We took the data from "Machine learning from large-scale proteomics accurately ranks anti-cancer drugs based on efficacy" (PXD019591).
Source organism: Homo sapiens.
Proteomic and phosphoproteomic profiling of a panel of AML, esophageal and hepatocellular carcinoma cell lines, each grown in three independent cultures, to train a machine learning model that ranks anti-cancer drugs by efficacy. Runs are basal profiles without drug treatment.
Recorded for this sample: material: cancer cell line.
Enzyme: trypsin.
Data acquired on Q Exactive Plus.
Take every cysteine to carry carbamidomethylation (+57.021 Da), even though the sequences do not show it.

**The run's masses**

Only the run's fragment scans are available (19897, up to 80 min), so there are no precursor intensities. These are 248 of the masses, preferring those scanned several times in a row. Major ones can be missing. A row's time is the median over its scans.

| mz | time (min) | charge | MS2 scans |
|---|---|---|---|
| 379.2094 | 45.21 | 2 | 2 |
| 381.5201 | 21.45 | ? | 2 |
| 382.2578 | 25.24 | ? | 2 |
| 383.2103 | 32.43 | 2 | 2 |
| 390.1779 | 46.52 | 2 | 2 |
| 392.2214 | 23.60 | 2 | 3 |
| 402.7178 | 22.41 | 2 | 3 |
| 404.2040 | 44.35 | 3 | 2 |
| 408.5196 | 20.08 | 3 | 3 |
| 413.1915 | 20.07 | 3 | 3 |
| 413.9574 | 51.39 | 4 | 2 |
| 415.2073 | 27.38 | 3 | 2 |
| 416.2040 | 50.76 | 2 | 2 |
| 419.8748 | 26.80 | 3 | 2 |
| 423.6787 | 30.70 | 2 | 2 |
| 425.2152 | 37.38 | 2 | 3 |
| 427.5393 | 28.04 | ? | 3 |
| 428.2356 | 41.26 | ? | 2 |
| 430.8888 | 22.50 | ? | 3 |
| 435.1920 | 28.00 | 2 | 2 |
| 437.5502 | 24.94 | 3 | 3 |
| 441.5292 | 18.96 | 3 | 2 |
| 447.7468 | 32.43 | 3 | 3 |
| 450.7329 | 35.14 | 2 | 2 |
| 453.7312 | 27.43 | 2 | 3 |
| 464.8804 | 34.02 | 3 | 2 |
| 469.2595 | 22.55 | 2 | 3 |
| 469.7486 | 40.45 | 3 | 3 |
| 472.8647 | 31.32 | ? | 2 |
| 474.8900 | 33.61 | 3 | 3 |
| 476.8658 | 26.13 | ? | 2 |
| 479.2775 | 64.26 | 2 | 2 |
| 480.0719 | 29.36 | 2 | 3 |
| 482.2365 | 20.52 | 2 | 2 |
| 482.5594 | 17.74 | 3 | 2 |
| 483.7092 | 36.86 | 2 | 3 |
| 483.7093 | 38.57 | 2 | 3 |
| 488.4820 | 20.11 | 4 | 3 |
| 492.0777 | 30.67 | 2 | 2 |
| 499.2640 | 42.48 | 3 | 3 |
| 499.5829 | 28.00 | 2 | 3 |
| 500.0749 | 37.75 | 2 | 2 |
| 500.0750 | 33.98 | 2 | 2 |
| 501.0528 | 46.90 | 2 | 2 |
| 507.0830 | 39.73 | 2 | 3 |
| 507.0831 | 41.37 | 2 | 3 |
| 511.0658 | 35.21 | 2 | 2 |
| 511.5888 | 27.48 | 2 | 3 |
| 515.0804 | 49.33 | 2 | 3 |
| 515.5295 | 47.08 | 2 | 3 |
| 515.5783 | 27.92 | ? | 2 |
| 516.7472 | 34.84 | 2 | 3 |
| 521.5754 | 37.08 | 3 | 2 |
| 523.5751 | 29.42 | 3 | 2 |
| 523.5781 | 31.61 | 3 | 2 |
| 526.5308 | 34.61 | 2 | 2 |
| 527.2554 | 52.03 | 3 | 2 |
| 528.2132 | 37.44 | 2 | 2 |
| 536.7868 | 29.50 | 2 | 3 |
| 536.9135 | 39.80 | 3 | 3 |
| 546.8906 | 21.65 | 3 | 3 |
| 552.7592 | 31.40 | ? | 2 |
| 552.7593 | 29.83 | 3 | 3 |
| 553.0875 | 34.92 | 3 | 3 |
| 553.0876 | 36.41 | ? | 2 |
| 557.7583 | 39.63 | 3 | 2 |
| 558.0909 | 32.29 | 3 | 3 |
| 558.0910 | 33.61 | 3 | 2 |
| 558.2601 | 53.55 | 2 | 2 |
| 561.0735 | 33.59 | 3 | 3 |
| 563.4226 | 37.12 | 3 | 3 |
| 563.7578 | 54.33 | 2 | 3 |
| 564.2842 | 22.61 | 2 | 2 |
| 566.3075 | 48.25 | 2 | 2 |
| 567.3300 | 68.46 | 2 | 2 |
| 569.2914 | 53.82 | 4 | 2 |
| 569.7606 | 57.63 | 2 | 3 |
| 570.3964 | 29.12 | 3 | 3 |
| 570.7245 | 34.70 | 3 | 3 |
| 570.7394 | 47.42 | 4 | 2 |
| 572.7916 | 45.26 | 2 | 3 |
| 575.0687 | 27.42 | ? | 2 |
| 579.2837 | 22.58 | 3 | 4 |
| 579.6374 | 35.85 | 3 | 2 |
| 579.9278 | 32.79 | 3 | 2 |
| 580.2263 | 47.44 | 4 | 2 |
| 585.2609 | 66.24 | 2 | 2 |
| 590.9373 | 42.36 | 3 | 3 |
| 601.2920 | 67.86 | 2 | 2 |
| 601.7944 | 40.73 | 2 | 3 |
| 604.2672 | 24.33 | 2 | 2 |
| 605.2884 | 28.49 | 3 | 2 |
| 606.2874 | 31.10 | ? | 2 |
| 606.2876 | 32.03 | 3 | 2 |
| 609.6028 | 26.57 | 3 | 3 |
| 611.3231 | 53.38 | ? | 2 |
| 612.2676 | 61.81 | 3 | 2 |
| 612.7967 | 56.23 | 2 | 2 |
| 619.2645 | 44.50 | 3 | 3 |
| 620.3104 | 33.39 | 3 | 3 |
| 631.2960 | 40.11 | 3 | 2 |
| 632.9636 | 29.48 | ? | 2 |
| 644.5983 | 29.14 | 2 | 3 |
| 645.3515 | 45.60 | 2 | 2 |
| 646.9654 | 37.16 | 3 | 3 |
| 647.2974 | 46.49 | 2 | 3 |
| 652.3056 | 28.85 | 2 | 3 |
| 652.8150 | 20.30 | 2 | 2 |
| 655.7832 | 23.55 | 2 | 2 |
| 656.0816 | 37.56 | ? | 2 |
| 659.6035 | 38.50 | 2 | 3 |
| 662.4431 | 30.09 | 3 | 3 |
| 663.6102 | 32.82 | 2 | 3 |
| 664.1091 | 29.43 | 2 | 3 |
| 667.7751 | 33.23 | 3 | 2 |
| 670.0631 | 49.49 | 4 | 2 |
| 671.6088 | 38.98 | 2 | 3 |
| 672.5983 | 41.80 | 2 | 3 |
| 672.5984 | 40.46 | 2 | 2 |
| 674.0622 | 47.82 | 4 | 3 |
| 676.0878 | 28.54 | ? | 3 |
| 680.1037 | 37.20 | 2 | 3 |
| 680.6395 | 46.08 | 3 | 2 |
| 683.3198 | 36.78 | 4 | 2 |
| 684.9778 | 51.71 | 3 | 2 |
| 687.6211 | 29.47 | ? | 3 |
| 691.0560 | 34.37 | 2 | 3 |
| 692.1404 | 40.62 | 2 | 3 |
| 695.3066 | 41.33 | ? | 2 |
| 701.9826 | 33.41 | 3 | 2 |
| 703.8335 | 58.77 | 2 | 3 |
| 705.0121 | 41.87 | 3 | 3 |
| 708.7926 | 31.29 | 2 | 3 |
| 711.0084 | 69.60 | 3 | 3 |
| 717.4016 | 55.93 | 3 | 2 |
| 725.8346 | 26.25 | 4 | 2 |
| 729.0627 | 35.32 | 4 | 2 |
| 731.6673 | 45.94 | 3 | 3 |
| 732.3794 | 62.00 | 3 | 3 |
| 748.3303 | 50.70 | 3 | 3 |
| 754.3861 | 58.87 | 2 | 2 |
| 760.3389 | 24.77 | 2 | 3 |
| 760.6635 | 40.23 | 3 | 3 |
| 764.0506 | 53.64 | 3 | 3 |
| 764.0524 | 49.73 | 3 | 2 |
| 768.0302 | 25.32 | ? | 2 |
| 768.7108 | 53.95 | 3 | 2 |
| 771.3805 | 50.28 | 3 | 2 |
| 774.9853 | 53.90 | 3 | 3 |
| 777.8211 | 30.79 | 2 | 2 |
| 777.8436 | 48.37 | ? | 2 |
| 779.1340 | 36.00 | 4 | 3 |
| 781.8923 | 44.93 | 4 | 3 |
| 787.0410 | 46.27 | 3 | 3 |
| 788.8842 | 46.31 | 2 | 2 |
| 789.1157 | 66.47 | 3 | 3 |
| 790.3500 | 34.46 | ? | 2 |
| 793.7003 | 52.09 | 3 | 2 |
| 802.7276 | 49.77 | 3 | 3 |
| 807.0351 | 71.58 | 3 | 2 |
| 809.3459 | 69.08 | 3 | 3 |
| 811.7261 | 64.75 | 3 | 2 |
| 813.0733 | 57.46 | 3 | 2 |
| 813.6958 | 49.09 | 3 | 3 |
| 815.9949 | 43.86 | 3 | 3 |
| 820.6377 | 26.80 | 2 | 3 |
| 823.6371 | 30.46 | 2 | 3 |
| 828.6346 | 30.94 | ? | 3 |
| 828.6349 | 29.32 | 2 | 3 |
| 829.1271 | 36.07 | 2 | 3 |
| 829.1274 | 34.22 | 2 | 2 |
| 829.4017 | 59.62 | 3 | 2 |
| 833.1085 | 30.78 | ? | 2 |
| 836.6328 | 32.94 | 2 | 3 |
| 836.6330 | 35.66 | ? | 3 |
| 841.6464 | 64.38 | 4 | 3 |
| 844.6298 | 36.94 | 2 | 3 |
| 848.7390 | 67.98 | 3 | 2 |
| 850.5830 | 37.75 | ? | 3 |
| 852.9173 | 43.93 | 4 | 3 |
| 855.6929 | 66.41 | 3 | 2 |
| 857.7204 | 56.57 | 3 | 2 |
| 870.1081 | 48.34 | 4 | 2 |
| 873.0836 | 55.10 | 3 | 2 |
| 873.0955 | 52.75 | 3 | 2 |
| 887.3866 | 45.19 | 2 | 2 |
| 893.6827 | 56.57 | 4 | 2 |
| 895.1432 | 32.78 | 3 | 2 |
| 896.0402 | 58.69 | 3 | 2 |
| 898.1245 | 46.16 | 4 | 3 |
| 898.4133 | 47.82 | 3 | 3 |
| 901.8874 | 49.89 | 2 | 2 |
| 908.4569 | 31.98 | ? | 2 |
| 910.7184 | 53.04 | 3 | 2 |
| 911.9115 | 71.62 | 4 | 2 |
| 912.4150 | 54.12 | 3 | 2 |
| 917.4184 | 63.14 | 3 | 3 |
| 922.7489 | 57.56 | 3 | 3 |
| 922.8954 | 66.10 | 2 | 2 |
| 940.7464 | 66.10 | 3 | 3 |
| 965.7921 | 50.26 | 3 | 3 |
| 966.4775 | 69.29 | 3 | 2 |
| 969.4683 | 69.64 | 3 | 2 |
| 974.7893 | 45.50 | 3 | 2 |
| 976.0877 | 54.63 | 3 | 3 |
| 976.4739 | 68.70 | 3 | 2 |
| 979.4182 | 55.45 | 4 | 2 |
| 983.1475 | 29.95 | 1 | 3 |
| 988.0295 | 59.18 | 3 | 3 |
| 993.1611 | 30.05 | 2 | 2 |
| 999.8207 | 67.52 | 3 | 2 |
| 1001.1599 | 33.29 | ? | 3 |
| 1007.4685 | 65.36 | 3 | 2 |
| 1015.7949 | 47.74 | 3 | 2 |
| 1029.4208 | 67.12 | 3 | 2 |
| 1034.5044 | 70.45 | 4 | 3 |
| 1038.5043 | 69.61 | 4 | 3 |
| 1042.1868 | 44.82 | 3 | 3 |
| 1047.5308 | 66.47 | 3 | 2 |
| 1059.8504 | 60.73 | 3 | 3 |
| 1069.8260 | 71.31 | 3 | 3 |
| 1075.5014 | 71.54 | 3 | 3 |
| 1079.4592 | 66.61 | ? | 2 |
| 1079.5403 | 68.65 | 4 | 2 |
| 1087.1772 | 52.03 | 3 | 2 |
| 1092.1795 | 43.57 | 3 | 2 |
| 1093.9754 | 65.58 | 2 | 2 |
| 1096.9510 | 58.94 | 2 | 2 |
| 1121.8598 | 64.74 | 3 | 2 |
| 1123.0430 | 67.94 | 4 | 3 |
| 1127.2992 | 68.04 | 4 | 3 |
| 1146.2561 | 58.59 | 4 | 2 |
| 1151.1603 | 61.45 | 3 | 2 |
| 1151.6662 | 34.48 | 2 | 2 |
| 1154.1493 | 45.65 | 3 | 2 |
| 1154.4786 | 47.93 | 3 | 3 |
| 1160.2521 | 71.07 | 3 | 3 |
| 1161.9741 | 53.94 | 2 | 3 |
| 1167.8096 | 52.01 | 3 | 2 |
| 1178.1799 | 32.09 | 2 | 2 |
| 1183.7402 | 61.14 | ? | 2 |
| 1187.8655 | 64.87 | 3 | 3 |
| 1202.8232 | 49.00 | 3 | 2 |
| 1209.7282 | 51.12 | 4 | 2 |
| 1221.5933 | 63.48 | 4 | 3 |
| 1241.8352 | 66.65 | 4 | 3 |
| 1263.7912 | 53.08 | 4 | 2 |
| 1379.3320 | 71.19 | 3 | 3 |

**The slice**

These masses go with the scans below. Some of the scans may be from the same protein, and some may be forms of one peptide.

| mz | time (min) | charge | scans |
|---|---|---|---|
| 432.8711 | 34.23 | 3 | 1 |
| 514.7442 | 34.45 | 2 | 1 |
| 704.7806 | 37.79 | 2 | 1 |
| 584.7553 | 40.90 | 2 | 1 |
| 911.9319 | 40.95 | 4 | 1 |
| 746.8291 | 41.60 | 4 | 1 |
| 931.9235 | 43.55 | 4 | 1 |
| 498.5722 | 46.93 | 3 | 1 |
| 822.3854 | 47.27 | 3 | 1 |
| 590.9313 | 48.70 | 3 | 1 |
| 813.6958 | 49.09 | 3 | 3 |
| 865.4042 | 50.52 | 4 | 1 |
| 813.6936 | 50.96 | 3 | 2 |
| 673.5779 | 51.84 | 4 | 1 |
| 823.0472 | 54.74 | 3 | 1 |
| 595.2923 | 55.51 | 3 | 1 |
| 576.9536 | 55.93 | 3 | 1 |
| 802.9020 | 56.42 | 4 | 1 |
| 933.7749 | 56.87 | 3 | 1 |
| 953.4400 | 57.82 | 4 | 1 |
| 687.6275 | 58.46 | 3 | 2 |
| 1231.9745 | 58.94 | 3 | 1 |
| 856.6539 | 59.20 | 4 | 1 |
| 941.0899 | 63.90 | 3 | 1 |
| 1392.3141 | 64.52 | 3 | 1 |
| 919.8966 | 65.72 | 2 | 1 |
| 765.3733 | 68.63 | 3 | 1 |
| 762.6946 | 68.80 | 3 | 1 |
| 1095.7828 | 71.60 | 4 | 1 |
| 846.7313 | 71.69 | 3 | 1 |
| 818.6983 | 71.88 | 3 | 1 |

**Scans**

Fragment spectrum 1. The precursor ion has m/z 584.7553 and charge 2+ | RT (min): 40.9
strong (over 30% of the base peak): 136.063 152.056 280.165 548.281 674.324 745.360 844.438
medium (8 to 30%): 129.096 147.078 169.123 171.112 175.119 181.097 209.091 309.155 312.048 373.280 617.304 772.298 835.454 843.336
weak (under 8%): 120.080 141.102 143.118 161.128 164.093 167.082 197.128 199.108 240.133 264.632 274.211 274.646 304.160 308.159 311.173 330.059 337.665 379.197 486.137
Ions assigned: 175.12 -> y1+ +R | 304.16 -> y2+ +E | 548.28 -> y4+ +PF | 772.30 -> y6+ +GS[+79.9663] | 843.34 -> y7+ +A | 617.30 -> y5-H3PO4+ | 309.16 -> y5-H3PO4++ | 674.32 -> y6-H3PO4+ | 337.67 -> y6-H3PO4++ | 745.36 -> y7-H3PO4+ | 209.09 -> b2-H2O+ | 308.16 -> b3-H2O+ | 379.20 -> b4-H2O+ | 199.11 -> a2+ | 143.12 -> VA-CO internal | 171.11 -> VA internal | 197.13 -> PV internal | 120.08 -> immonium F
ID: EPVAGS[+79.9663]PFER
Assignment confidence: firm

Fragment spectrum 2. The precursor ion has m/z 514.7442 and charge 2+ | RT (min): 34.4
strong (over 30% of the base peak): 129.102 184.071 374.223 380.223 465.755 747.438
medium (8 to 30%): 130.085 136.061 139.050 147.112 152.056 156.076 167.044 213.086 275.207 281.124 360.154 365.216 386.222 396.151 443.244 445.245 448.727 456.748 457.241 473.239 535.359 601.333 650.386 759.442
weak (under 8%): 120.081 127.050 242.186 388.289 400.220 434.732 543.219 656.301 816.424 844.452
Ions assigned: 147.11 -> y1+ +K | 275.21 -> y2+ +K | 388.29 -> y3+ +L | 535.36 -> y4+ +F | 650.39 -> y5+ +D | 747.44 -> y6+ +P | 374.22 -> y6++ | 129.10 -> y1-H2O+ | 130.09 -> y1-NH3+ | 365.22 -> y6-H2O++ | 844.45 -> y7-NH3+ | 184.07 -> b2-H3PO4+ | 281.12 -> b3-H3PO4+ | 396.15 -> b4-H3PO4+ | 543.22 -> b5-H3PO4+ | 656.30 -> b6-H3PO4+ | 465.76 -> precursor-H3PO4++ | 213.09 -> PD internal | 242.19 -> LK internal | 360.15 -> PDF internal | 473.24 -> PDFL internal | 601.33 -> PDFLK internal | 120.08 -> immonium F
ID: S[+79.9663]NPDFLKK
Assignment confidence: firm

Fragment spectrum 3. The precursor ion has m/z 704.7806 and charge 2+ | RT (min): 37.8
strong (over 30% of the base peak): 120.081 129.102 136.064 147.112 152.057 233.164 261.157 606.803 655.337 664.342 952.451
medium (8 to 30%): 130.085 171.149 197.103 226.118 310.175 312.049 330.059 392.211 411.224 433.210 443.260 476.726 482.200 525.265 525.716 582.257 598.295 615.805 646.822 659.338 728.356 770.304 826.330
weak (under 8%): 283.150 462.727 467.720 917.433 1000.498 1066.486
Ions assigned: 147.11 -> y1+ +K | 261.16 -> b2+ +FL | 129.10 -> y1-H2O+ | 130.09 -> y1-NH3+ | 443.26 -> y4-H3PO4+ | 659.34 -> y6-H3PO4+ | 826.33 -> y7-H3PO4+ | 482.20 -> y8-H3PO4++ | 582.26 -> y10-H3PO4++ | 525.72 -> b9-H3PO4++ | 233.16 -> a2+ | 120.08 -> immonium F
ID: FLSHS[+79.9663]TDS[+79.9663]LNK
Assignment confidence: good
Next best: FLSHS[+79.9663]T[+79.9663]DSLNK, speculative
Same sequence; the site is what is uncertain.

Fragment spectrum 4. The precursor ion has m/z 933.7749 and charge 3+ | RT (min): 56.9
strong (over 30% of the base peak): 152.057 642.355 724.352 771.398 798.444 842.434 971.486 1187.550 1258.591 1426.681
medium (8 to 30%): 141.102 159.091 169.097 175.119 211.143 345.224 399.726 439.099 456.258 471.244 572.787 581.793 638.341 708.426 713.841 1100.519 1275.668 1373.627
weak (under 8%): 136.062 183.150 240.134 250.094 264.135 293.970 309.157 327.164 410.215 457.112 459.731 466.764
Ions assigned: 175.12 -> y1+ +R | 345.22 -> y3+ +GL | 642.36 -> y6+ +PAE | 771.40 -> y7+ +E | 842.43 -> y8+ +A | 971.49 -> y9+ +E | 1100.52 -> y10+ +E | 1187.55 -> y11+ +S | 1258.59 -> y12+ +A | 1426.68 -> y14+ +PA | 713.84 -> y14++ | 471.24 -> b3+ +WQR | 1373.63 -> b11+ | 456.26 -> y4-H2O+ | 724.35 -> b6-H3PO4+ | 459.73 -> b8-H3PO4++ | 581.79 -> b10-H3PO4++ | 1275.67 -> b11-H3PO4+ | 638.34 -> b11-H3PO4++ | 141.10 -> PA-CO internal | 169.10 -> PA internal | 183.15 -> LP-CO internal | 211.14 -> LP internal | 240.13 -> PAA internal | 327.16 -> PAAS internal | 159.09 -> immonium W
ID: WQRPSS[+79.9663]PPPFLPAASEEAEPAEGLR
Assignment confidence: fair
Next best: WQRPS[+79.9663]SPPPFLPAASEEAEPAEGLR, speculative
Same sequence; the site is what is uncertain.

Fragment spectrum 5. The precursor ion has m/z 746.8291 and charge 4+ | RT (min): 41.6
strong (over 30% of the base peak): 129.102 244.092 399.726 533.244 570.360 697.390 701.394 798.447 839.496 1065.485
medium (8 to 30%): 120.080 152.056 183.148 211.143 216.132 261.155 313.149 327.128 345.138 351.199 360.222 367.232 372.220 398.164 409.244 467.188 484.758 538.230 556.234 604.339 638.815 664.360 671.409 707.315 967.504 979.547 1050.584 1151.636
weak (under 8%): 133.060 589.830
Ions assigned: no ion series assigned
ID: unidentified

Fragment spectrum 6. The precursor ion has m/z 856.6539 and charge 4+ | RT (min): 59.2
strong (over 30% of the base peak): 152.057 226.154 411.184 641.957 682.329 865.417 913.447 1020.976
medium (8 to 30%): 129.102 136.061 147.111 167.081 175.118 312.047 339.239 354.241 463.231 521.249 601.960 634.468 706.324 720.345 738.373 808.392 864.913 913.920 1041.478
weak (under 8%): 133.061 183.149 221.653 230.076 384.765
Ions assigned: 175.12 -> y1+ +R | 720.35 -> y6+ | 1041.48 -> y9+ +PSH | 521.25 -> y9++ | 682.33 -> y12++ +PPQ | 641.96 -> y17+++ | 339.24 -> b3+ +LPK | 864.91 -> y16-H3PO4++ | 913.45 -> y17-H3PO4++ | 183.15 -> a2+ | 411.18 -> PPTD internal
ID: LPKPPTDPLGAVFS[+79.9663]PPQAS[+79.9663]PPQPSHGLQSCR
Assignment confidence: tentative
Next best: LPKPPT[+79.9663]DPLGAVFSPPQAS[+79.9663]PPQPSHGLQSCR, speculative
Same sequence; the site is what is uncertain.

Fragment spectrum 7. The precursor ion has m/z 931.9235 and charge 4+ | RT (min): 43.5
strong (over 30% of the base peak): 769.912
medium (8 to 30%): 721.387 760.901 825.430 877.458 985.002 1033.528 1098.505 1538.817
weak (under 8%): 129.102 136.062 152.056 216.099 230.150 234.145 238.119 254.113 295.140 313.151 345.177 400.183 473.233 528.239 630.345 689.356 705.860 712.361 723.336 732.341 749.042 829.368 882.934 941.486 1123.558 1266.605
Ions assigned: 234.15 -> y2+ +SK | 630.35 -> y6+ | 721.39 -> y14++ | 1538.82 -> y15+ +P | 769.91 -> y15++ | 877.46 -> y17++ +SQ | 941.49 -> y18++ +Q | 985.00 -> y19++ +S | 1033.53 -> y20++ +P | 689.36 -> y20+++ | 230.15 -> b2+ +TK | 345.18 -> b3+ +D | 473.23 -> b4+ +Q | 829.37 -> b8+ | 129.10 -> y1-H2O+ | 760.90 -> y15-H2O++ | 825.43 -> y16-NH3++ | 1098.51 -> b11-H3PO4+ | 1266.61 -> b13-H3PO4+ | 216.10 -> SQ internal | 295.14 -> PSQ-H2O internal | 313.15 -> PSQ internal | 400.18 -> PSQS internal | 528.24 -> PSQSQ internal
ID: TKDQPDGSSLS[+79.9663]PAQS[+79.9663]PSQSQPPAASSLREPGLESK
Assignment confidence: fair
Next best: TKDQPDGSS[+79.9663]LSPAQS[+79.9663]PSQSQPPAASSLREPGLESK, speculative
Same sequence; the site is what is uncertain.

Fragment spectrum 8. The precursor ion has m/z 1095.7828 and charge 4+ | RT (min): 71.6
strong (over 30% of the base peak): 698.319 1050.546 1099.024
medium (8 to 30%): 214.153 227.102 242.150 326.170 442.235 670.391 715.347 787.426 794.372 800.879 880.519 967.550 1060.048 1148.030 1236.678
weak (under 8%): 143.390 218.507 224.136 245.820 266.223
Ions assigned: 670.39 -> y6+ | 880.52 -> y8+ +PL | 967.55 -> y9+ +S | 1236.68 -> y12+ +PTA | 242.15 -> b2+ +QL | 442.24 -> y4-H2O+ | 224.14 -> b2-H2O+ | 326.17 -> b3-NH3+ | 800.88 -> b14-NH3++ | 214.15 -> a2+
ID: QLTACPELPHNVQEILGLAPPAEPHS[+79.9663]PS[+79.9663]PTASPLPLSPTR
Assignment confidence: tentative

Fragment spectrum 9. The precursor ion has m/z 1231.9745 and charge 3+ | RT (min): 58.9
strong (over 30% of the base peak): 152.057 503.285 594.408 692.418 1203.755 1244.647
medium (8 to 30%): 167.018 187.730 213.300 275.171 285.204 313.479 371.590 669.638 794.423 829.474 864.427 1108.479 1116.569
Ions assigned: 275.17 -> y2+ +QK | 503.29 -> y4+ +DL | 829.47 -> y7+ +NLV | 1244.65 -> y12+ | 285.20 -> b2+ +RK | 594.41 -> b5+ +PVL | 1203.76 -> b11+ | 864.43 -> y17-H3PO4++
ID: RKPVLPALTINPTIAEGPS[+79.9663]PTSEGASEANLVDLQK
Assignment confidence: fair
Next best: RKPVLPALTINPT[+79.9663]IAEGPSPTSEGASEANLVDLQK, speculative; RKPVLPALTINPTIAEGPSPT[+79.9663]SEGASEANLVDLQK, speculative; RKPVLPALTINPTIAEGPSPTS[+79.9663]EGASEANLVDLQK, speculative
Same sequence; the site is what is uncertain.

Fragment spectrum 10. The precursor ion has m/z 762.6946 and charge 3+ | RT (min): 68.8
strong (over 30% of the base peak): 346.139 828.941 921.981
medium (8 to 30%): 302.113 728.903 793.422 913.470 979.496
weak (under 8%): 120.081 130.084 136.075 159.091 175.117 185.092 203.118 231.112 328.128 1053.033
Ions assigned: 175.12 -> y1+ +R | 728.90 -> y12++ | 793.42 -> y13++ +E | 828.94 -> y14++ +A | 921.98 -> y15++ +W | 979.50 -> y16++ +D | 1053.03 -> y17++ +F | 913.47 -> y15-NH3++ | 231.11 -> b2-H3PO4+ | 346.14 -> b3-H3PO4+ | 302.11 -> DW internal | 120.08 -> immonium F | 159.09 -> immonium W
ID: T[+79.9663]FDWAEFRPIQQALAQER
Assignment confidence: good

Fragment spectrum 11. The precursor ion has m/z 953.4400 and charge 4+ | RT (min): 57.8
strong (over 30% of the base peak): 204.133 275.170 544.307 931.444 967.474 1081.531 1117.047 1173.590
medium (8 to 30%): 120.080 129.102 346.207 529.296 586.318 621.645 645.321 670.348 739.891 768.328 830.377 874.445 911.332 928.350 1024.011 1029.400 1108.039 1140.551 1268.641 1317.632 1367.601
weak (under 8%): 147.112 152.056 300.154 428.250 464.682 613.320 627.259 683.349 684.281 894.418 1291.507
Ions assigned: 147.11 -> y1+ +K | 204.13 -> y2+ +G | 275.17 -> y3+ +A | 346.21 -> y4+ +A | 544.31 -> y6+ +PT | 768.33 -> y8+ +GS[+79.9663] | 928.35 -> y9+ +C | 464.68 -> y9++ | 1029.40 -> y10+ +T | 1291.51 -> y12+ +DF | 428.25 -> b4+ | 529.30 -> b5+ +T | 586.32 -> b6+ +G | 1140.55 -> b12+ | 1268.64 -> b13+ +K | 683.35 -> b14++ +P | 739.89 -> b15++ +I | 874.45 -> b18++ +GPD | 621.65 -> b19+++ +D | 967.47 -> b20++ +A | 645.32 -> b20+++ | 1024.01 -> b21++ +I | 1081.53 -> b22++ +D | 1117.05 -> b23++ +A | 1173.59 -> b24++ +L | 129.10 -> y1-H2O+ | 613.32 -> y7-H3PO4+ | 670.35 -> y8-H3PO4+ | 830.38 -> y9-H3PO4+ | 911.33 -> y9-NH3+ | 1367.60 -> y14-H3PO4+ | 1108.04 -> b23-H2O++ | 300.15 -> EGI internal | 627.26 -> PDDAID internal | 120.08 -> immonium F
ID: KEGITGPPADSSKPIGPDDAIDALSSDFTCGS[+79.9663]PTAAGK
Assignment confidence: firm

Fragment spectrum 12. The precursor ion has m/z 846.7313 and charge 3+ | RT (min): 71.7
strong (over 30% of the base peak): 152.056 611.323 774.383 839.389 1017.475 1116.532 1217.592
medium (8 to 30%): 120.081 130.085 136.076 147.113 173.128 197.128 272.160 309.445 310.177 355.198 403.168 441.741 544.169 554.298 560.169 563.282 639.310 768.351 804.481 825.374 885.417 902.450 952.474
Ions assigned: 147.11 -> y1+ +K | 310.18 -> y2+ +Y | 554.30 -> y4+ +ML | 611.32 -> y5+ +G | 774.38 -> y6+ +Y | 902.45 -> y7+ +Q | 1017.48 -> y8+ +D | 1116.53 -> y9+ +V | 1217.59 -> y10+ +T | 130.09 -> y1-NH3+ | 885.42 -> y7-NH3+ | 639.31 -> b8-H3PO4+ | 768.35 -> b9-H3PO4+ | 839.39 -> b10-H3PO4+ | 952.47 -> b11-H3PO4+ | 272.16 -> ITG internal | 136.08 -> immonium Y
ID: VS[+79.9663]LGGDGAEAITGLTVDQYGMLYK
Assignment confidence: firm

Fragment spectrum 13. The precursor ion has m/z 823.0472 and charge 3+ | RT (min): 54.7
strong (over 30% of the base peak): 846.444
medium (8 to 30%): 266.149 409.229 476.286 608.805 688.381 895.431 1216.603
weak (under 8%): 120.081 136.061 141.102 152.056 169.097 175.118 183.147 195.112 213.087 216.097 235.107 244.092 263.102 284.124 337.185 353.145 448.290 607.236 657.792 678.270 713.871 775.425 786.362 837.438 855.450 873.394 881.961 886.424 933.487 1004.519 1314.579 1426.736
Ions assigned: 175.12 -> y1+ +R | 409.23 -> y3+ +PH | 786.36 -> y6+ +PLS[+79.9663] | 873.39 -> y7+ +S | 1314.58 -> y12+ | 657.79 -> y12++ | 895.43 -> y17++ | 263.10 -> b2+ +DF | 607.24 -> b5+ +TNE | 678.27 -> b6+ +A | 688.38 -> y6-H3PO4+ | 775.43 -> y7-H3PO4+ | 933.49 -> y9-H3PO4+ | 1004.52 -> y10-H3PO4+ | 1216.60 -> y12-H3PO4+ | 608.81 -> y12-H3PO4++ | 1426.74 -> y14-H3PO4+ | 713.87 -> y14-H3PO4++ | 886.42 -> y17-H2O++ | 881.96 -> y18-H3PO4++ | 235.11 -> a2+ | 141.10 -> AP-CO internal | 169.10 -> AP internal | 195.11 -> PP internal | 213.09 -> PD internal | 216.10 -> TN internal | 244.09 -> NE internal | 266.15 -> APP internal | 284.12 -> PDA internal | 337.19 -> APPA internal | 476.29 -> PPAPL internal | 120.08 -> immonium F
ID: DFTNEAPPAPLPDASASPLS[+79.9663]PHR
Assignment confidence: firm

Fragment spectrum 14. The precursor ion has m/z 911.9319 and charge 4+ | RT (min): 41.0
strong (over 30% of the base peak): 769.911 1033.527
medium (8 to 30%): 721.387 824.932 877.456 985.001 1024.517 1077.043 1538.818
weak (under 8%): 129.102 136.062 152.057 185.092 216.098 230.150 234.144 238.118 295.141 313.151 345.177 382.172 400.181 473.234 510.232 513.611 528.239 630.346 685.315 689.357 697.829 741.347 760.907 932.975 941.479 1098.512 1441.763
Ions assigned: 234.14 -> y2+ +SK | 630.35 -> y6+ | 1441.76 -> y14+ | 721.39 -> y14++ | 1538.82 -> y15+ +P | 769.91 -> y15++ | 513.61 -> y15+++ | 877.46 -> y17++ +SQ | 941.48 -> y18++ +Q | 985.00 -> y19++ +S | 1033.53 -> y20++ +P | 689.36 -> y20+++ | 1077.04 -> y21++ +S | 230.15 -> b2+ +TK | 345.18 -> b3+ +D | 473.23 -> b4+ +Q | 685.32 -> b6+ +PD | 129.10 -> y1-H2O+ | 760.91 -> y15-H2O++ | 824.93 -> y16-H2O++ | 932.98 -> y18-NH3++ | 1024.52 -> y20-H2O++ | 1098.51 -> b11-H3PO4+ | 697.83 -> b14-H3PO4++ | 741.35 -> b15-H3PO4++ | 185.09 -> SP internal | 216.10 -> QS internal | 295.14 -> QSP-H2O internal | 313.15 -> QSP internal | 400.18 -> QSPS internal | 528.24 -> PSQSQ internal
ID: TKDQPDGSSLS[+79.9663]PAQSPSQSQPPAASSLREPGLESK
Assignment confidence: tentative
Next best: TKDQPDGSS[+79.9663]LSPAQSPSQSQPPAASSLREPGLESK, speculative; TKDQPDGS[+79.9663]SLSPAQSPSQSQPPAASSLREPGLESK, speculative
Same sequence; the site is what is uncertain.

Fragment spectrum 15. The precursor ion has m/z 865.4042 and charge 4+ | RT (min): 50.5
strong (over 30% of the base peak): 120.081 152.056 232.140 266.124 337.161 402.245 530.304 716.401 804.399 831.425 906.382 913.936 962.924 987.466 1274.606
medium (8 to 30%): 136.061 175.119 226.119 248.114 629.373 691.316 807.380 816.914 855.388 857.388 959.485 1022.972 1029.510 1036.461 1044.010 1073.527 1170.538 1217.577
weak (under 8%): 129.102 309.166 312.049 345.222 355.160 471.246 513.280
Ions assigned: 175.12 -> y1+ +R | 232.14 -> y2+ +G | 345.22 -> y3+ +L | 402.25 -> y4+ +G | 530.30 -> y5+ +Q | 629.37 -> y6+ +V | 716.40 -> y7+ +S | 831.43 -> y8+ +D | 959.49 -> y9+ +Q | 1073.53 -> y10+ +N | 1217.58 -> y12+ +GS | 1274.61 -> y13+ +G | 266.12 -> b3+ +GAH | 337.16 -> b4+ +A | 691.32 -> b7+ +PQE | 804.40 -> b8+ +L | 1029.51 -> b10+ +PQ | 906.38 -> b17++ | 962.92 -> b18++ +L | 1036.46 -> b19++ +F | 513.28 -> y5-NH3+ | 471.25 -> y9-H2O++ | 248.11 -> b3-H2O+ | 857.39 -> b17-H3PO4++ | 913.94 -> b18-H3PO4++ | 987.47 -> b19-H3PO4++ | 1044.01 -> b20-H3PO4++ | 309.17 -> a4+ | 226.12 -> PQ internal | 355.16 -> PQE internal | 120.08 -> immonium F
ID: GAHAPQELPQAKGS[+79.9663]DDELFLGGSNQDSVQGLGR
Assignment confidence: firm

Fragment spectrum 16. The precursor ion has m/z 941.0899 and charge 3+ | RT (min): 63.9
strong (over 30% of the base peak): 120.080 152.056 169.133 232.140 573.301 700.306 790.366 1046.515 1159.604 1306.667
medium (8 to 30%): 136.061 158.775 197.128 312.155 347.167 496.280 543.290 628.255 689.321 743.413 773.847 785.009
Ions assigned: 232.14 -> y2+ +GR | 347.17 -> y3+ +D | 573.30 -> b5+ | 743.41 -> b7+ +GI | 1046.52 -> b10+ +STD | 1159.60 -> b11+ +I | 1306.67 -> b12+ +F | 689.32 -> y7-H3PO4+ | 790.37 -> y8-H3PO4+ | 312.16 -> b3-NH3+ | 169.13 -> PV-CO internal | 197.13 -> PV internal | 628.26 -> PVDNSD internal | 120.08 -> immonium F
ID: KAELMGISTDIFPVDNSDTS[+79.9663]SSVDGR
Assignment confidence: speculative
Next best: KAELMGISTDIFPVDNSDTSS[+79.9663]SVDGR, speculative; KAELMGISTDIFPVDNSDTSSS[+79.9663]VDGR, speculative
Same sequence; the site is what is uncertain.

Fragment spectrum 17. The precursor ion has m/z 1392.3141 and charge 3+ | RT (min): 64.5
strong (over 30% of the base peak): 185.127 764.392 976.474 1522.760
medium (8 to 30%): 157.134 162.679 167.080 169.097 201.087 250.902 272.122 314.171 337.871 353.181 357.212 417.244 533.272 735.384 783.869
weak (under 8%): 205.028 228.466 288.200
Ions assigned: 288.20 -> y2+ +LR | 417.24 -> y3+ +E | 764.39 -> y6+ +FAE | 976.47 -> y8+ +PD | 783.87 -> y13++ | 185.13 -> b2+ +LA | 314.17 -> b3+ +E | 157.13 -> a2+ | 169.10 -> AP internal | 201.09 -> AE internal | 272.12 -> AEA internal
ID: LAEAPS[+79.9663]PAPTPSPTPVEDLGPQTSTSPGRLS[+79.9663]PDFAEELR
Assignment confidence: speculative
Next best: LAEAPSPAPTPS[+79.9663]PTPVEDLGPQTSTSPGRLS[+79.9663]PDFAEELR, speculative; LAEAPSPAPTPSPTPVEDLGPQTSTS[+79.9663]PGRLS[+79.9663]PDFAEELR, speculative; LAEAPSPAPT[+79.9663]PSPTPVEDLGPQTSTSPGRLS[+79.9663]PDFAEELR, speculative
Same sequence; the site is what is uncertain.

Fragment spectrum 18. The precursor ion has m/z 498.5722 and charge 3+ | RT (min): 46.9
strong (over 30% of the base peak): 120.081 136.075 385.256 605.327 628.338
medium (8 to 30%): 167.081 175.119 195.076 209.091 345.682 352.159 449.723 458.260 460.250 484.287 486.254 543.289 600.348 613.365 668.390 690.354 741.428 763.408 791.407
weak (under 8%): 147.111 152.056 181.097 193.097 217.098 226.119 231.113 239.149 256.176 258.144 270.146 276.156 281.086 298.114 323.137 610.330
Ions assigned: 147.11 -> y1+ +K | 276.16 -> y2+ +E | 352.16 -> y5++ +FS[+79.9663]L | 256.18 -> b2+ +VR | 484.29 -> b4+ +VE | 628.34 -> b6+ +SG | 791.41 -> b7+ +Y | 258.14 -> y2-H2O+ | 458.26 -> y4-H3PO4+ | 605.33 -> y5-H3PO4+ | 239.15 -> b2-NH3+ | 120.08 -> b2-NH3++ | 610.33 -> b6-H2O+ | 600.35 -> a6+ | 763.41 -> a7+ | 136.08 -> immonium Y
ID: VRVESGYFS[+79.9663]LEK
Assignment confidence: firm

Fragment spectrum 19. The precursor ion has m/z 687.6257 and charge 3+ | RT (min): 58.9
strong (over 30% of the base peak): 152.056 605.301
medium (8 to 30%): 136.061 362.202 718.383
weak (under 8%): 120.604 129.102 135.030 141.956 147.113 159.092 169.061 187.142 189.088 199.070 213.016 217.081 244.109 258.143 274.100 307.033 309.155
Ions assigned: 147.11 -> y1+ +K | 362.20 -> y3+ +SQ | 605.30 -> y5+ +GW | 718.38 -> y6+ +L | 217.08 -> b2+ +DT | 129.10 -> y1-H2O+ | 258.14 -> y2-NH3+ | 199.07 -> b2-H2O+ | 189.09 -> a2+ | 244.11 -> GW internal | 274.10 -> SEG internal | 159.09 -> immonium W
ID: DTQS[+79.9663]PSTCSEGLLGWSQK
Assignment confidence: fair
Next best: DTQSPSTCS[+79.9663]EGLLGWSQK, speculative; DTQSPS[+79.9663]TCSEGLLGWSQK, speculative; DTQSPST[+79.9663]CSEGLLGWSQK, speculative
Same sequence; the site is what is uncertain.

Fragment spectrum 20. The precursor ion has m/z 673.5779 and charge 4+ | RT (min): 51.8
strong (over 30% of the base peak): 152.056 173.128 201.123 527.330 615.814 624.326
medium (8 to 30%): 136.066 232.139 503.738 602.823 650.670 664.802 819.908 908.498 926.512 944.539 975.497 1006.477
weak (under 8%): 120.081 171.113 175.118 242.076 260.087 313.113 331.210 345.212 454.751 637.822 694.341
Ions assigned: 175.12 -> y1+ +R | 232.14 -> y2+ +G | 331.21 -> y3+ +V | 527.33 -> y5+ +PV | 694.34 -> y6+ +S[+79.9663] | 1006.48 -> y9+ +PSQ | 503.74 -> y9++ | 201.12 -> b2+ +SL | 908.50 -> y9-H3PO4+ | 454.75 -> y9-H3PO4++ | 637.82 -> y12-H3PO4++ | 819.91 -> y15-H3PO4++ | 975.50 -> y18-H3PO4++ | 173.13 -> a2+ | 171.11 -> LG internal | 242.08 -> GDS-H2O internal | 260.09 -> GDS internal
ID: SLLGDSAPTLHLNKGT[+79.9663]PSQS[+79.9663]PVVGR
Assignment confidence: tentative
Next best: SLLGDSAPTLHLNKGT[+79.9663]PS[+79.9663]QSPVVGR, speculative; SLLGDSAPT[+79.9663]LHLNKGTPSQS[+79.9663]PVVGR, speculative
Same sequence; the site is what is uncertain.

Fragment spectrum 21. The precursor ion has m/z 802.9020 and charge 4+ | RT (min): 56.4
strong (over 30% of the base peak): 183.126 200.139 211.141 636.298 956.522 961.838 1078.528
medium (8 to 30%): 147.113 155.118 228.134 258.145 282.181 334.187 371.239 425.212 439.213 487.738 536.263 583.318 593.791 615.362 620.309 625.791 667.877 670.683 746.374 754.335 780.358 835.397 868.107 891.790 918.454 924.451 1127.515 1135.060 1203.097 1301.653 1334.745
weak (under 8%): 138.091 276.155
Ions assigned: 147.11 -> y1+ +K | 276.16 -> y2+ +E | 918.45 -> y16++ | 1127.52 -> y20++ | 835.40 -> y22+++ +HL | 924.45 -> y25+++ +APV | 228.13 -> b2+ +QV | 258.15 -> y2-H2O+ | 1078.53 -> y20-H3PO4++ | 1135.06 -> y21-H3PO4++ | 1301.65 -> y24-H3PO4++ | 200.14 -> a2+ | 282.18 -> PIA internal | 334.19 -> PVH internal | 425.21 -> HLSS internal | 615.36 -> PIAPVH internal
ID: QVPIAPVHLSSEDGGDRLSTHELTS[+79.9663]LLEK
Assignment confidence: speculative
Next best: QVPIAPVHLSSEDGGDRLSTHELT[+79.9663]SLLEK, speculative; QVPIAPVHLSSEDGGDRLS[+79.9663]THELTSLLEK, speculative; QVPIAPVHLSSEDGGDRLST[+79.9663]HELTSLLEK, speculative
Same sequence; the site is what is uncertain.

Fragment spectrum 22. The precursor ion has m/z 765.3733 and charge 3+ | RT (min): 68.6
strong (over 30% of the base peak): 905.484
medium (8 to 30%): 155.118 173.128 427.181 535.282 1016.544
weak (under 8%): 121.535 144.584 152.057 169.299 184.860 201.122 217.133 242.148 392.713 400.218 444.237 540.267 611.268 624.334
Ions assigned: 905.48 -> y8+ | 201.12 -> b2+ +SI | 444.24 -> y8-H2O++ | 427.18 -> b4-H2O+ | 540.27 -> b5-H2O+ | 173.13 -> a2+ | 242.15 -> LQ internal
ID: SIEDLQPPSALS[+79.9663]APFTNSLAR
Assignment confidence: speculative
Next best: S[+79.9663]IEDLQPPSALSAPFTNSLAR, speculative; SIEDLQPPS[+79.9663]ALSAPFTNSLAR, speculative
Same sequence; the site is what is uncertain.

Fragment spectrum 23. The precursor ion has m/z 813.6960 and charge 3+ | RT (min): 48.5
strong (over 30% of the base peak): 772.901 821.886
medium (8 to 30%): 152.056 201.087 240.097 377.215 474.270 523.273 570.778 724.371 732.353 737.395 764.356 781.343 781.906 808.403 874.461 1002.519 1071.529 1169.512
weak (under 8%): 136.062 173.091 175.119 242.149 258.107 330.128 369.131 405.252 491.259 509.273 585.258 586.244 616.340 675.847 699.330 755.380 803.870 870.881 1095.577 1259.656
Ions assigned: 175.12 -> y1+ +R | 523.27 -> y4+ +PNH | 808.40 -> y7+ +PST | 1169.51 -> y10+ +PPS[+79.9663] | 585.26 -> y10++ | 870.88 -> y15++ | 201.09 -> b2+ +AE | 330.13 -> b3+ +E | 586.24 -> b5+ +QQ | 699.33 -> b6+ +L | 1071.53 -> y10-H3PO4+ | 821.89 -> y15-H3PO4++ | 173.09 -> a2+ | 405.25 -> LPPP internal
ID: AEEQQLPPPLS[+79.9663]PPS[+79.9663]PSTPNHR
Assignment confidence: good

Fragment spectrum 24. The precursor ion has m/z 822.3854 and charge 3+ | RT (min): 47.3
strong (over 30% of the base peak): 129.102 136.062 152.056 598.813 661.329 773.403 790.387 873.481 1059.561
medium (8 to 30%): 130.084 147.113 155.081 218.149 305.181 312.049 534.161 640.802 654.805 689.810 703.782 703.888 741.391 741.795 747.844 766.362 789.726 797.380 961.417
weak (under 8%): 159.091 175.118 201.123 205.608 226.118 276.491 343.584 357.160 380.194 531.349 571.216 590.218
Ions assigned: 147.11 -> y1+ +K | 218.15 -> y2+ +A | 305.18 -> y3+ +S | 661.33 -> y7+ | 873.48 -> y9+ +VL | 1059.56 -> y10+ +W | 598.81 -> y11++ +H | 703.89 -> y13++ +PI | 201.12 -> b2+ +LS | 129.10 -> y1-H2O+ | 130.08 -> y1-NH3+ | 961.42 -> b10-H3PO4+ | 654.81 -> b13-H3PO4++ | 747.84 -> b14-H3PO4++ | 797.38 -> b15-H3PO4++ | 789.73 -> precursor-H3PO4+++ | 226.12 -> PAG internal | 357.16 -> PAGM internal | 159.09 -> immonium W
ID: LSSESHHGGS[+79.9663]PIHWVLPAGMSAK
Assignment confidence: tentative
Next best: LSS[+79.9663]ESHHGGSPIHWVLPAGMSAK, speculative; LSSES[+79.9663]HHGGSPIHWVLPAGMSAK, speculative; LS[+79.9663]SESHHGGSPIHWVLPAGMSAK, speculative
Same sequence; the site is what is uncertain.

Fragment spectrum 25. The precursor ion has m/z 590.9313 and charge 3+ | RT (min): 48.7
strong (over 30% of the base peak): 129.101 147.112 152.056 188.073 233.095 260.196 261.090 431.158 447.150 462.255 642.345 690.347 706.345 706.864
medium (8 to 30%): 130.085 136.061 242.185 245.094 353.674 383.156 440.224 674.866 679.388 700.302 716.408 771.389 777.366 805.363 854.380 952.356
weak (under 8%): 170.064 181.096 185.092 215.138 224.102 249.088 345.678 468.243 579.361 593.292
Ions assigned: 147.11 -> y1+ +K | 260.20 -> y2+ +L | 462.26 -> y4+ +SD | 706.35 -> y6+ +PM[+15.9949] | 353.67 -> y6++ | 261.09 -> b2+ +ME | 952.36 -> b8+ | 129.10 -> y1-H2O+ | 130.09 -> y1-NH3+ | 242.19 -> y2-H2O+ | 642.35 -> y6-CH4SO+ | 706.86 -> y13-H3PO4++ | 771.39 -> y14-H3PO4++ | 700.30 -> b6-H3PO4+ | 854.38 -> b8-H3PO4+ | 233.10 -> a2+ | 245.09 -> PM[+15.9949] internal | 447.15 -> PM[+15.9949]SD internal
ID: MEVDRS[+79.9663]PGLPM[+15.9949]SDLK
Assignment confidence: firm

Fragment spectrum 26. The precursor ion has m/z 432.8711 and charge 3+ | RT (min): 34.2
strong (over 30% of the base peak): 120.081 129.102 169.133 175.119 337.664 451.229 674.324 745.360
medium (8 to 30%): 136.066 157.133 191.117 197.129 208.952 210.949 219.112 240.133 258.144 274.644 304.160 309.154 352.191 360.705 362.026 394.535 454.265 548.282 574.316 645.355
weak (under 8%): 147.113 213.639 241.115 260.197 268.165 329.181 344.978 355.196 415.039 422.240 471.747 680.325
Against scan 1, this peptide measures about 128.10 Da heavier. The peaks in common include scan 1's y1+, y2+ and y4+.
Ions assigned: 175.12 -> y1+ +R | 304.16 -> y2+ +E | 451.23 -> y3+ +F | 548.28 -> y4+ +P | 274.64 -> y4++ | 258.14 -> b2+ +KE | 355.20 -> b3+ +P | 454.27 -> b4+ +V | 309.15 -> y5-H3PO4++ | 674.32 -> y6-H3PO4+ | 337.66 -> y6-H3PO4++ | 745.36 -> y7-H3PO4+ | 240.13 -> b2-H2O+ | 241.12 -> b2-NH3+ | 169.13 -> PV-CO internal | 197.13 -> PV internal | 268.17 -> PVA internal | 120.08 -> immonium F
ID: KEPVAGS[+79.9663]PFER
Assignment confidence: firm

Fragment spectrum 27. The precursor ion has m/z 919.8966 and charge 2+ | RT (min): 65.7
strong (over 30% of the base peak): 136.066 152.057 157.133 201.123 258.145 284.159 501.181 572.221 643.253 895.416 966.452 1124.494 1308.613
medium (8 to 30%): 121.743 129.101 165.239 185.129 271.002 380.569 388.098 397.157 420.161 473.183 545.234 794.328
Ions assigned: 185.13 -> b2+ +AI | 895.42 -> b8+ | 966.45 -> b9+ +A | 1308.61 -> b12+ +LND | 201.12 -> y2-H3PO4+ | 157.13 -> a2+
ID: AISEELDHALNDMTS[+79.9663]I
Assignment confidence: fair
Next best: AISEELDHALNDMT[+79.9663]SI, speculative
Same sequence; the site is what is uncertain.

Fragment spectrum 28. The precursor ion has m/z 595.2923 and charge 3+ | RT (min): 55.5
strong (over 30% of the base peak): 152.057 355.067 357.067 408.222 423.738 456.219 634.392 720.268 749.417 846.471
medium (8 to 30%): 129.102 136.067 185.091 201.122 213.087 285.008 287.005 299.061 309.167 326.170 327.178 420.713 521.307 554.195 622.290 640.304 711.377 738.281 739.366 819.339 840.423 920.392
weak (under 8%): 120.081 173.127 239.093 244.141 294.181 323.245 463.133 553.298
Ions assigned: 294.18 -> y2+ +FK | 408.22 -> y3+ +N | 521.31 -> y4+ +L | 634.39 -> y5+ +L | 749.42 -> y6+ +D | 846.47 -> y7+ +P | 423.74 -> y7++ | 244.14 -> b2+ +RS | 554.20 -> b4+ +T[+79.9663]E | 738.28 -> b6+ +PS | 129.10 -> y1-H2O+ | 327.18 -> b3-H3PO4+ | 456.22 -> b4-H3PO4+ | 640.30 -> b6-H3PO4+ | 720.27 -> b6-H2O+ | 739.37 -> b7-H3PO4+ | 819.34 -> b7-H2O+ | 840.42 -> b8-H3PO4+ | 920.39 -> b8-H2O+ | 420.71 -> b8-H3PO4++ | 173.13 -> VT-CO internal | 185.09 -> PS internal | 201.12 -> VT internal | 213.09 -> PD internal | 326.17 -> PDL internal | 553.30 -> PDLLN internal | 120.08 -> immonium F
ID: RST[+79.9663]EPSVTPDLLNFK
Assignment confidence: fair
Next best: RS[+79.9663]TEPSVTPDLLNFK, speculative
Same sequence; the site is what is uncertain.

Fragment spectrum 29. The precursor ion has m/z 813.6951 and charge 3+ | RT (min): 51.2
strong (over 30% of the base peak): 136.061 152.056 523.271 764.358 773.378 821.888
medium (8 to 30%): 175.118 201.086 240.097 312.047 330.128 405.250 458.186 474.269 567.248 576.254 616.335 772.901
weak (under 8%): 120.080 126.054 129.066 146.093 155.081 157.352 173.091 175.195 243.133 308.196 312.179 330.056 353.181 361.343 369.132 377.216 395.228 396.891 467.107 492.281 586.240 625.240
The same precursor as scan 23, but 3 min later. A modification may sit on another residue here, which would move the fragments between the two sites. The peaks in common include scan 23's b2+, b3+, b5+, y1+ and y4+.
Ions assigned: 175.12 -> y1+ +R | 312.18 -> y2+ +H | 523.27 -> y4+ +PN | 625.24 -> y10++ | 201.09 -> b2+ +AE | 330.13 -> b3+ +E | 458.19 -> b4+ +Q | 586.24 -> b5+ +Q | 576.25 -> y10-H3PO4++ | 821.89 -> y15-H3PO4++ | 173.09 -> a2+ | 308.20 -> LPP internal | 395.23 -> PPLS internal | 405.25 -> LPPP internal | 492.28 -> PPPLS internal
ID: AEEQQLPPPLSPPS[+79.9663]PST[+79.9663]PNHR
Assignment confidence: tentative
Next best: AEEQQLPPPLSPPS[+79.9663]PS[+79.9663]TPNHR, speculative; AEEQQLPPPLSPPSPS[+79.9663]T[+79.9663]PNHR, speculative
Same sequence; the site is what is uncertain.

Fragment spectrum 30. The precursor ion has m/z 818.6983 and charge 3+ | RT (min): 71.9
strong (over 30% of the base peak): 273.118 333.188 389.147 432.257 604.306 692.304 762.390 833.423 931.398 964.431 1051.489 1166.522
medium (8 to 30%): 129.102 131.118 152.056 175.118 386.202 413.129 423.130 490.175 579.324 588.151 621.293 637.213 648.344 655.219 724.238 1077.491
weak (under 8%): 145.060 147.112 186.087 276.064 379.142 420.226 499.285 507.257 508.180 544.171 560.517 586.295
Ions assigned: 175.12 -> y1+ +R | 333.19 -> y3+ +GT | 432.26 -> y4+ +V | 579.32 -> y5+ +F | 931.40 -> y8+ +ANS[+79.9663] | 389.15 -> b3+ +LCD | 692.30 -> b6+ +FGV | 1077.49 -> b10+ | 648.34 -> y6-H3PO4+ | 762.39 -> y7-H3PO4+ | 833.42 -> y8-H3PO4+ | 1051.49 -> y10-H3PO4+ | 1166.52 -> y11-H3PO4+ | 145.06 -> SG internal | 186.09 -> GQ internal | 273.12 -> SGQ internal | 276.06 -> CD internal | 386.20 -> SGQL internal | 423.13 -> CDF internal
ID: LCDFGVSGQLIDSMANS[+79.9663]FVGTR
Assignment confidence: firm

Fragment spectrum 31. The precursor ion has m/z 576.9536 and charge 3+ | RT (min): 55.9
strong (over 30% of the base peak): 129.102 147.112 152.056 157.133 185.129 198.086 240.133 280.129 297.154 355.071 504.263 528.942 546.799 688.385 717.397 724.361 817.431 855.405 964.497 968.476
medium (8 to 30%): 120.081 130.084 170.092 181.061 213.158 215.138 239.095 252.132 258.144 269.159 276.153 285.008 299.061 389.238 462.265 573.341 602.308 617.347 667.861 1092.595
Ions assigned: 147.11 -> y1+ +K | 276.15 -> y2+ +E | 389.24 -> y3+ +I | 504.26 -> y4+ +D | 617.35 -> y5+ +L | 688.39 -> y6+ +A | 817.43 -> y7+ +E | 964.50 -> y8+ +F | 1092.60 -> y9+ +K | 546.80 -> y9++ | 667.86 -> y11++ +IE | 717.40 -> y12++ +V | 129.10 -> y1-H2O+ | 130.08 -> y1-NH3+ | 258.14 -> y2-H2O+ | 602.31 -> y10-H2O++ | 198.09 -> b2-H3PO4+ | 297.15 -> b3-H3PO4+ | 157.13 -> AL-CO internal | 185.13 -> AL internal | 213.16 -> VI internal | 120.08 -> immonium F
ID: S[+79.9663]QVIEKFEALDIEK
Assignment confidence: firm

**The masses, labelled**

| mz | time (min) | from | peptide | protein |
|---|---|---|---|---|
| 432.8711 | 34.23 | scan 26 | KEPVAGS[+79.9663]PFER | HIC2 |
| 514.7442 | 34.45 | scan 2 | S[+79.9663]NPDFLKK | MPRIP |
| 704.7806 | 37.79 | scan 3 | FLSHS[+79.9663]TDS[+79.9663]LNK (site uncertain) | AKAP13 |
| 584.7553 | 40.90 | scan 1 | EPVAGS[+79.9663]PFER | HIC2 |
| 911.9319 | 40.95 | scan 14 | TKDQPDGSSLS[+79.9663]PAQSPSQSQPPAASSLREPGLESK (site uncertain) | MPRIP |
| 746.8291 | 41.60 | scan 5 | not assigned | - |
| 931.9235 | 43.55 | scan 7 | TKDQPDGSSLS[+79.9663]PAQS[+79.9663]PSQSQPPAASSLREPGLESK (site uncertain) | MPRIP |
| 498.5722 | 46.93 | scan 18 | VRVESGYFS[+79.9663]LEK | MPRIP |
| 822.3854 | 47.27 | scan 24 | LSSESHHGGS[+79.9663]PIHWVLPAGMSAK (site uncertain) | YTHDC1 |
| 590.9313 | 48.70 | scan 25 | MEVDRS[+79.9663]PGLPM[+15.9949]SDLK | MPRIP |
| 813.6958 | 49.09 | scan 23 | AEEQQLPPPLS[+79.9663]PPS[+79.9663]PSTPNHR | MPRIP |
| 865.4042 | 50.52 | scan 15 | GAHAPQELPQAKGS[+79.9663]DDELFLGGSNQDSVQGLGR | HIC2 |
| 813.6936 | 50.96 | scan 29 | AEEQQLPPPLSPPS[+79.9663]PST[+79.9663]PNHR (site uncertain) | MPRIP |
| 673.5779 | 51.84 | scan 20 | SLLGDSAPTLHLNKGT[+79.9663]PSQS[+79.9663]PVVGR (site uncertain) | AGFG1 |
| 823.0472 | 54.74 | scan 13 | DFTNEAPPAPLPDASASPLS[+79.9663]PHR | MPRIP |
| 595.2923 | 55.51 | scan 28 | RST[+79.9663]EPSVTPDLLNFK (site uncertain) | MPRIP |
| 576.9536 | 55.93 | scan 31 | S[+79.9663]QVIEKFEALDIEK | MPRIP |
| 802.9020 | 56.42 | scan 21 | QVPIAPVHLSSEDGGDRLSTHELTS[+79.9663]LLEK (site uncertain) | MPRIP |
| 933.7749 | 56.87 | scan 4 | WQRPSS[+79.9663]PPPFLPAASEEAEPAEGLR (site uncertain) | TPRN |
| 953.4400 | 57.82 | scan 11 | KEGITGPPADSSKPIGPDDAIDALSSDFTCGS[+79.9663]PTAAGK | CAST |
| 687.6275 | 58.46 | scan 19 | DTQS[+79.9663]PSTCSEGLLGWSQK (site uncertain) | TNKS1BP1 |
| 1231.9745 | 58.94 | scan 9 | RKPVLPALTINPTIAEGPS[+79.9663]PTSEGASEANLVDLQK (site uncertain) | MAP2K2 |
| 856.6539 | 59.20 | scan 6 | LPKPPTDPLGAVFS[+79.9663]PPQAS[+79.9663]PPQPSHGLQSCR (only a guess) | ULK1, if the peptide is right |
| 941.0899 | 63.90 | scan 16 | KAELMGISTDIFPVDNSDTS[+79.9663]SSVDGR (site uncertain) | PHF14 |
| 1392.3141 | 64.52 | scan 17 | LAEAPS[+79.9663]PAPTPSPTPVEDLGPQTSTSPGRLS[+79.9663]PDFAEELR (only a guess) | a variant or close relative of SCRIB, if the peptide is right |
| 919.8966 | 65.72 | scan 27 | AISEELDHALNDMTS[+79.9663]I (uncertain) | TPM1 (or a close relative), if the peptide is right |
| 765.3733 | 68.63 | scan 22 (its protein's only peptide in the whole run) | SIEDLQPPSALS[+79.9663]APFTNSLAR (only a guess) | FMNL3, if the peptide is right (rests on one peptide) |
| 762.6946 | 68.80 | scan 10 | T[+79.9663]FDWAEFRPIQQALAQER | MPRIP |
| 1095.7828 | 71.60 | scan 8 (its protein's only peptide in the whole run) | QLTACPELPHNVQEILGLAPPAEPHS[+79.9663]PS[+79.9663]PTASPLPLSPTR (uncertain) | TBC1D17, if the peptide is right (rests on one peptide) |
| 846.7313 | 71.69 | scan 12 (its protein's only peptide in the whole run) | VS[+79.9663]LGGDGAEAITGLTVDQYGMLYK | ATXN1L (rests on one peptide) |
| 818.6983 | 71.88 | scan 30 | LCDFGVSGQLIDSMANS[+79.9663]FVGTR | MAP2K2 (or a close relative) |

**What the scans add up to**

- Scans 1, 15 and 26: 3 peptides of Hypermethylated in cancer 2 protein (HIC2, Q96JB3). These scans cover residues 184-216 and 342-352 of its 615 residues.
- Scans 2, 7, 10, 13, 14, 18, 21, 23, 25, 28, 29 and 31: 10 peptides of Myosin phosphatase Rho-interacting protein (MPRIP, Q6WCQ1). These scans cover residues 210-244, 261-272, 279-299, 301-314, 346-368, 376-390, 542-559, 614-628, 653-681 and 993-1000 of its 1025 residues.
- Scans 9 and 30: 2 peptides of Dual specificity mitogen-activated protein kinase kinase 2 (MAP2K2, P36507). These scans cover residues 5-39 and 210-231 of its 400 residues. 1 of the peptides could also come from a close relative.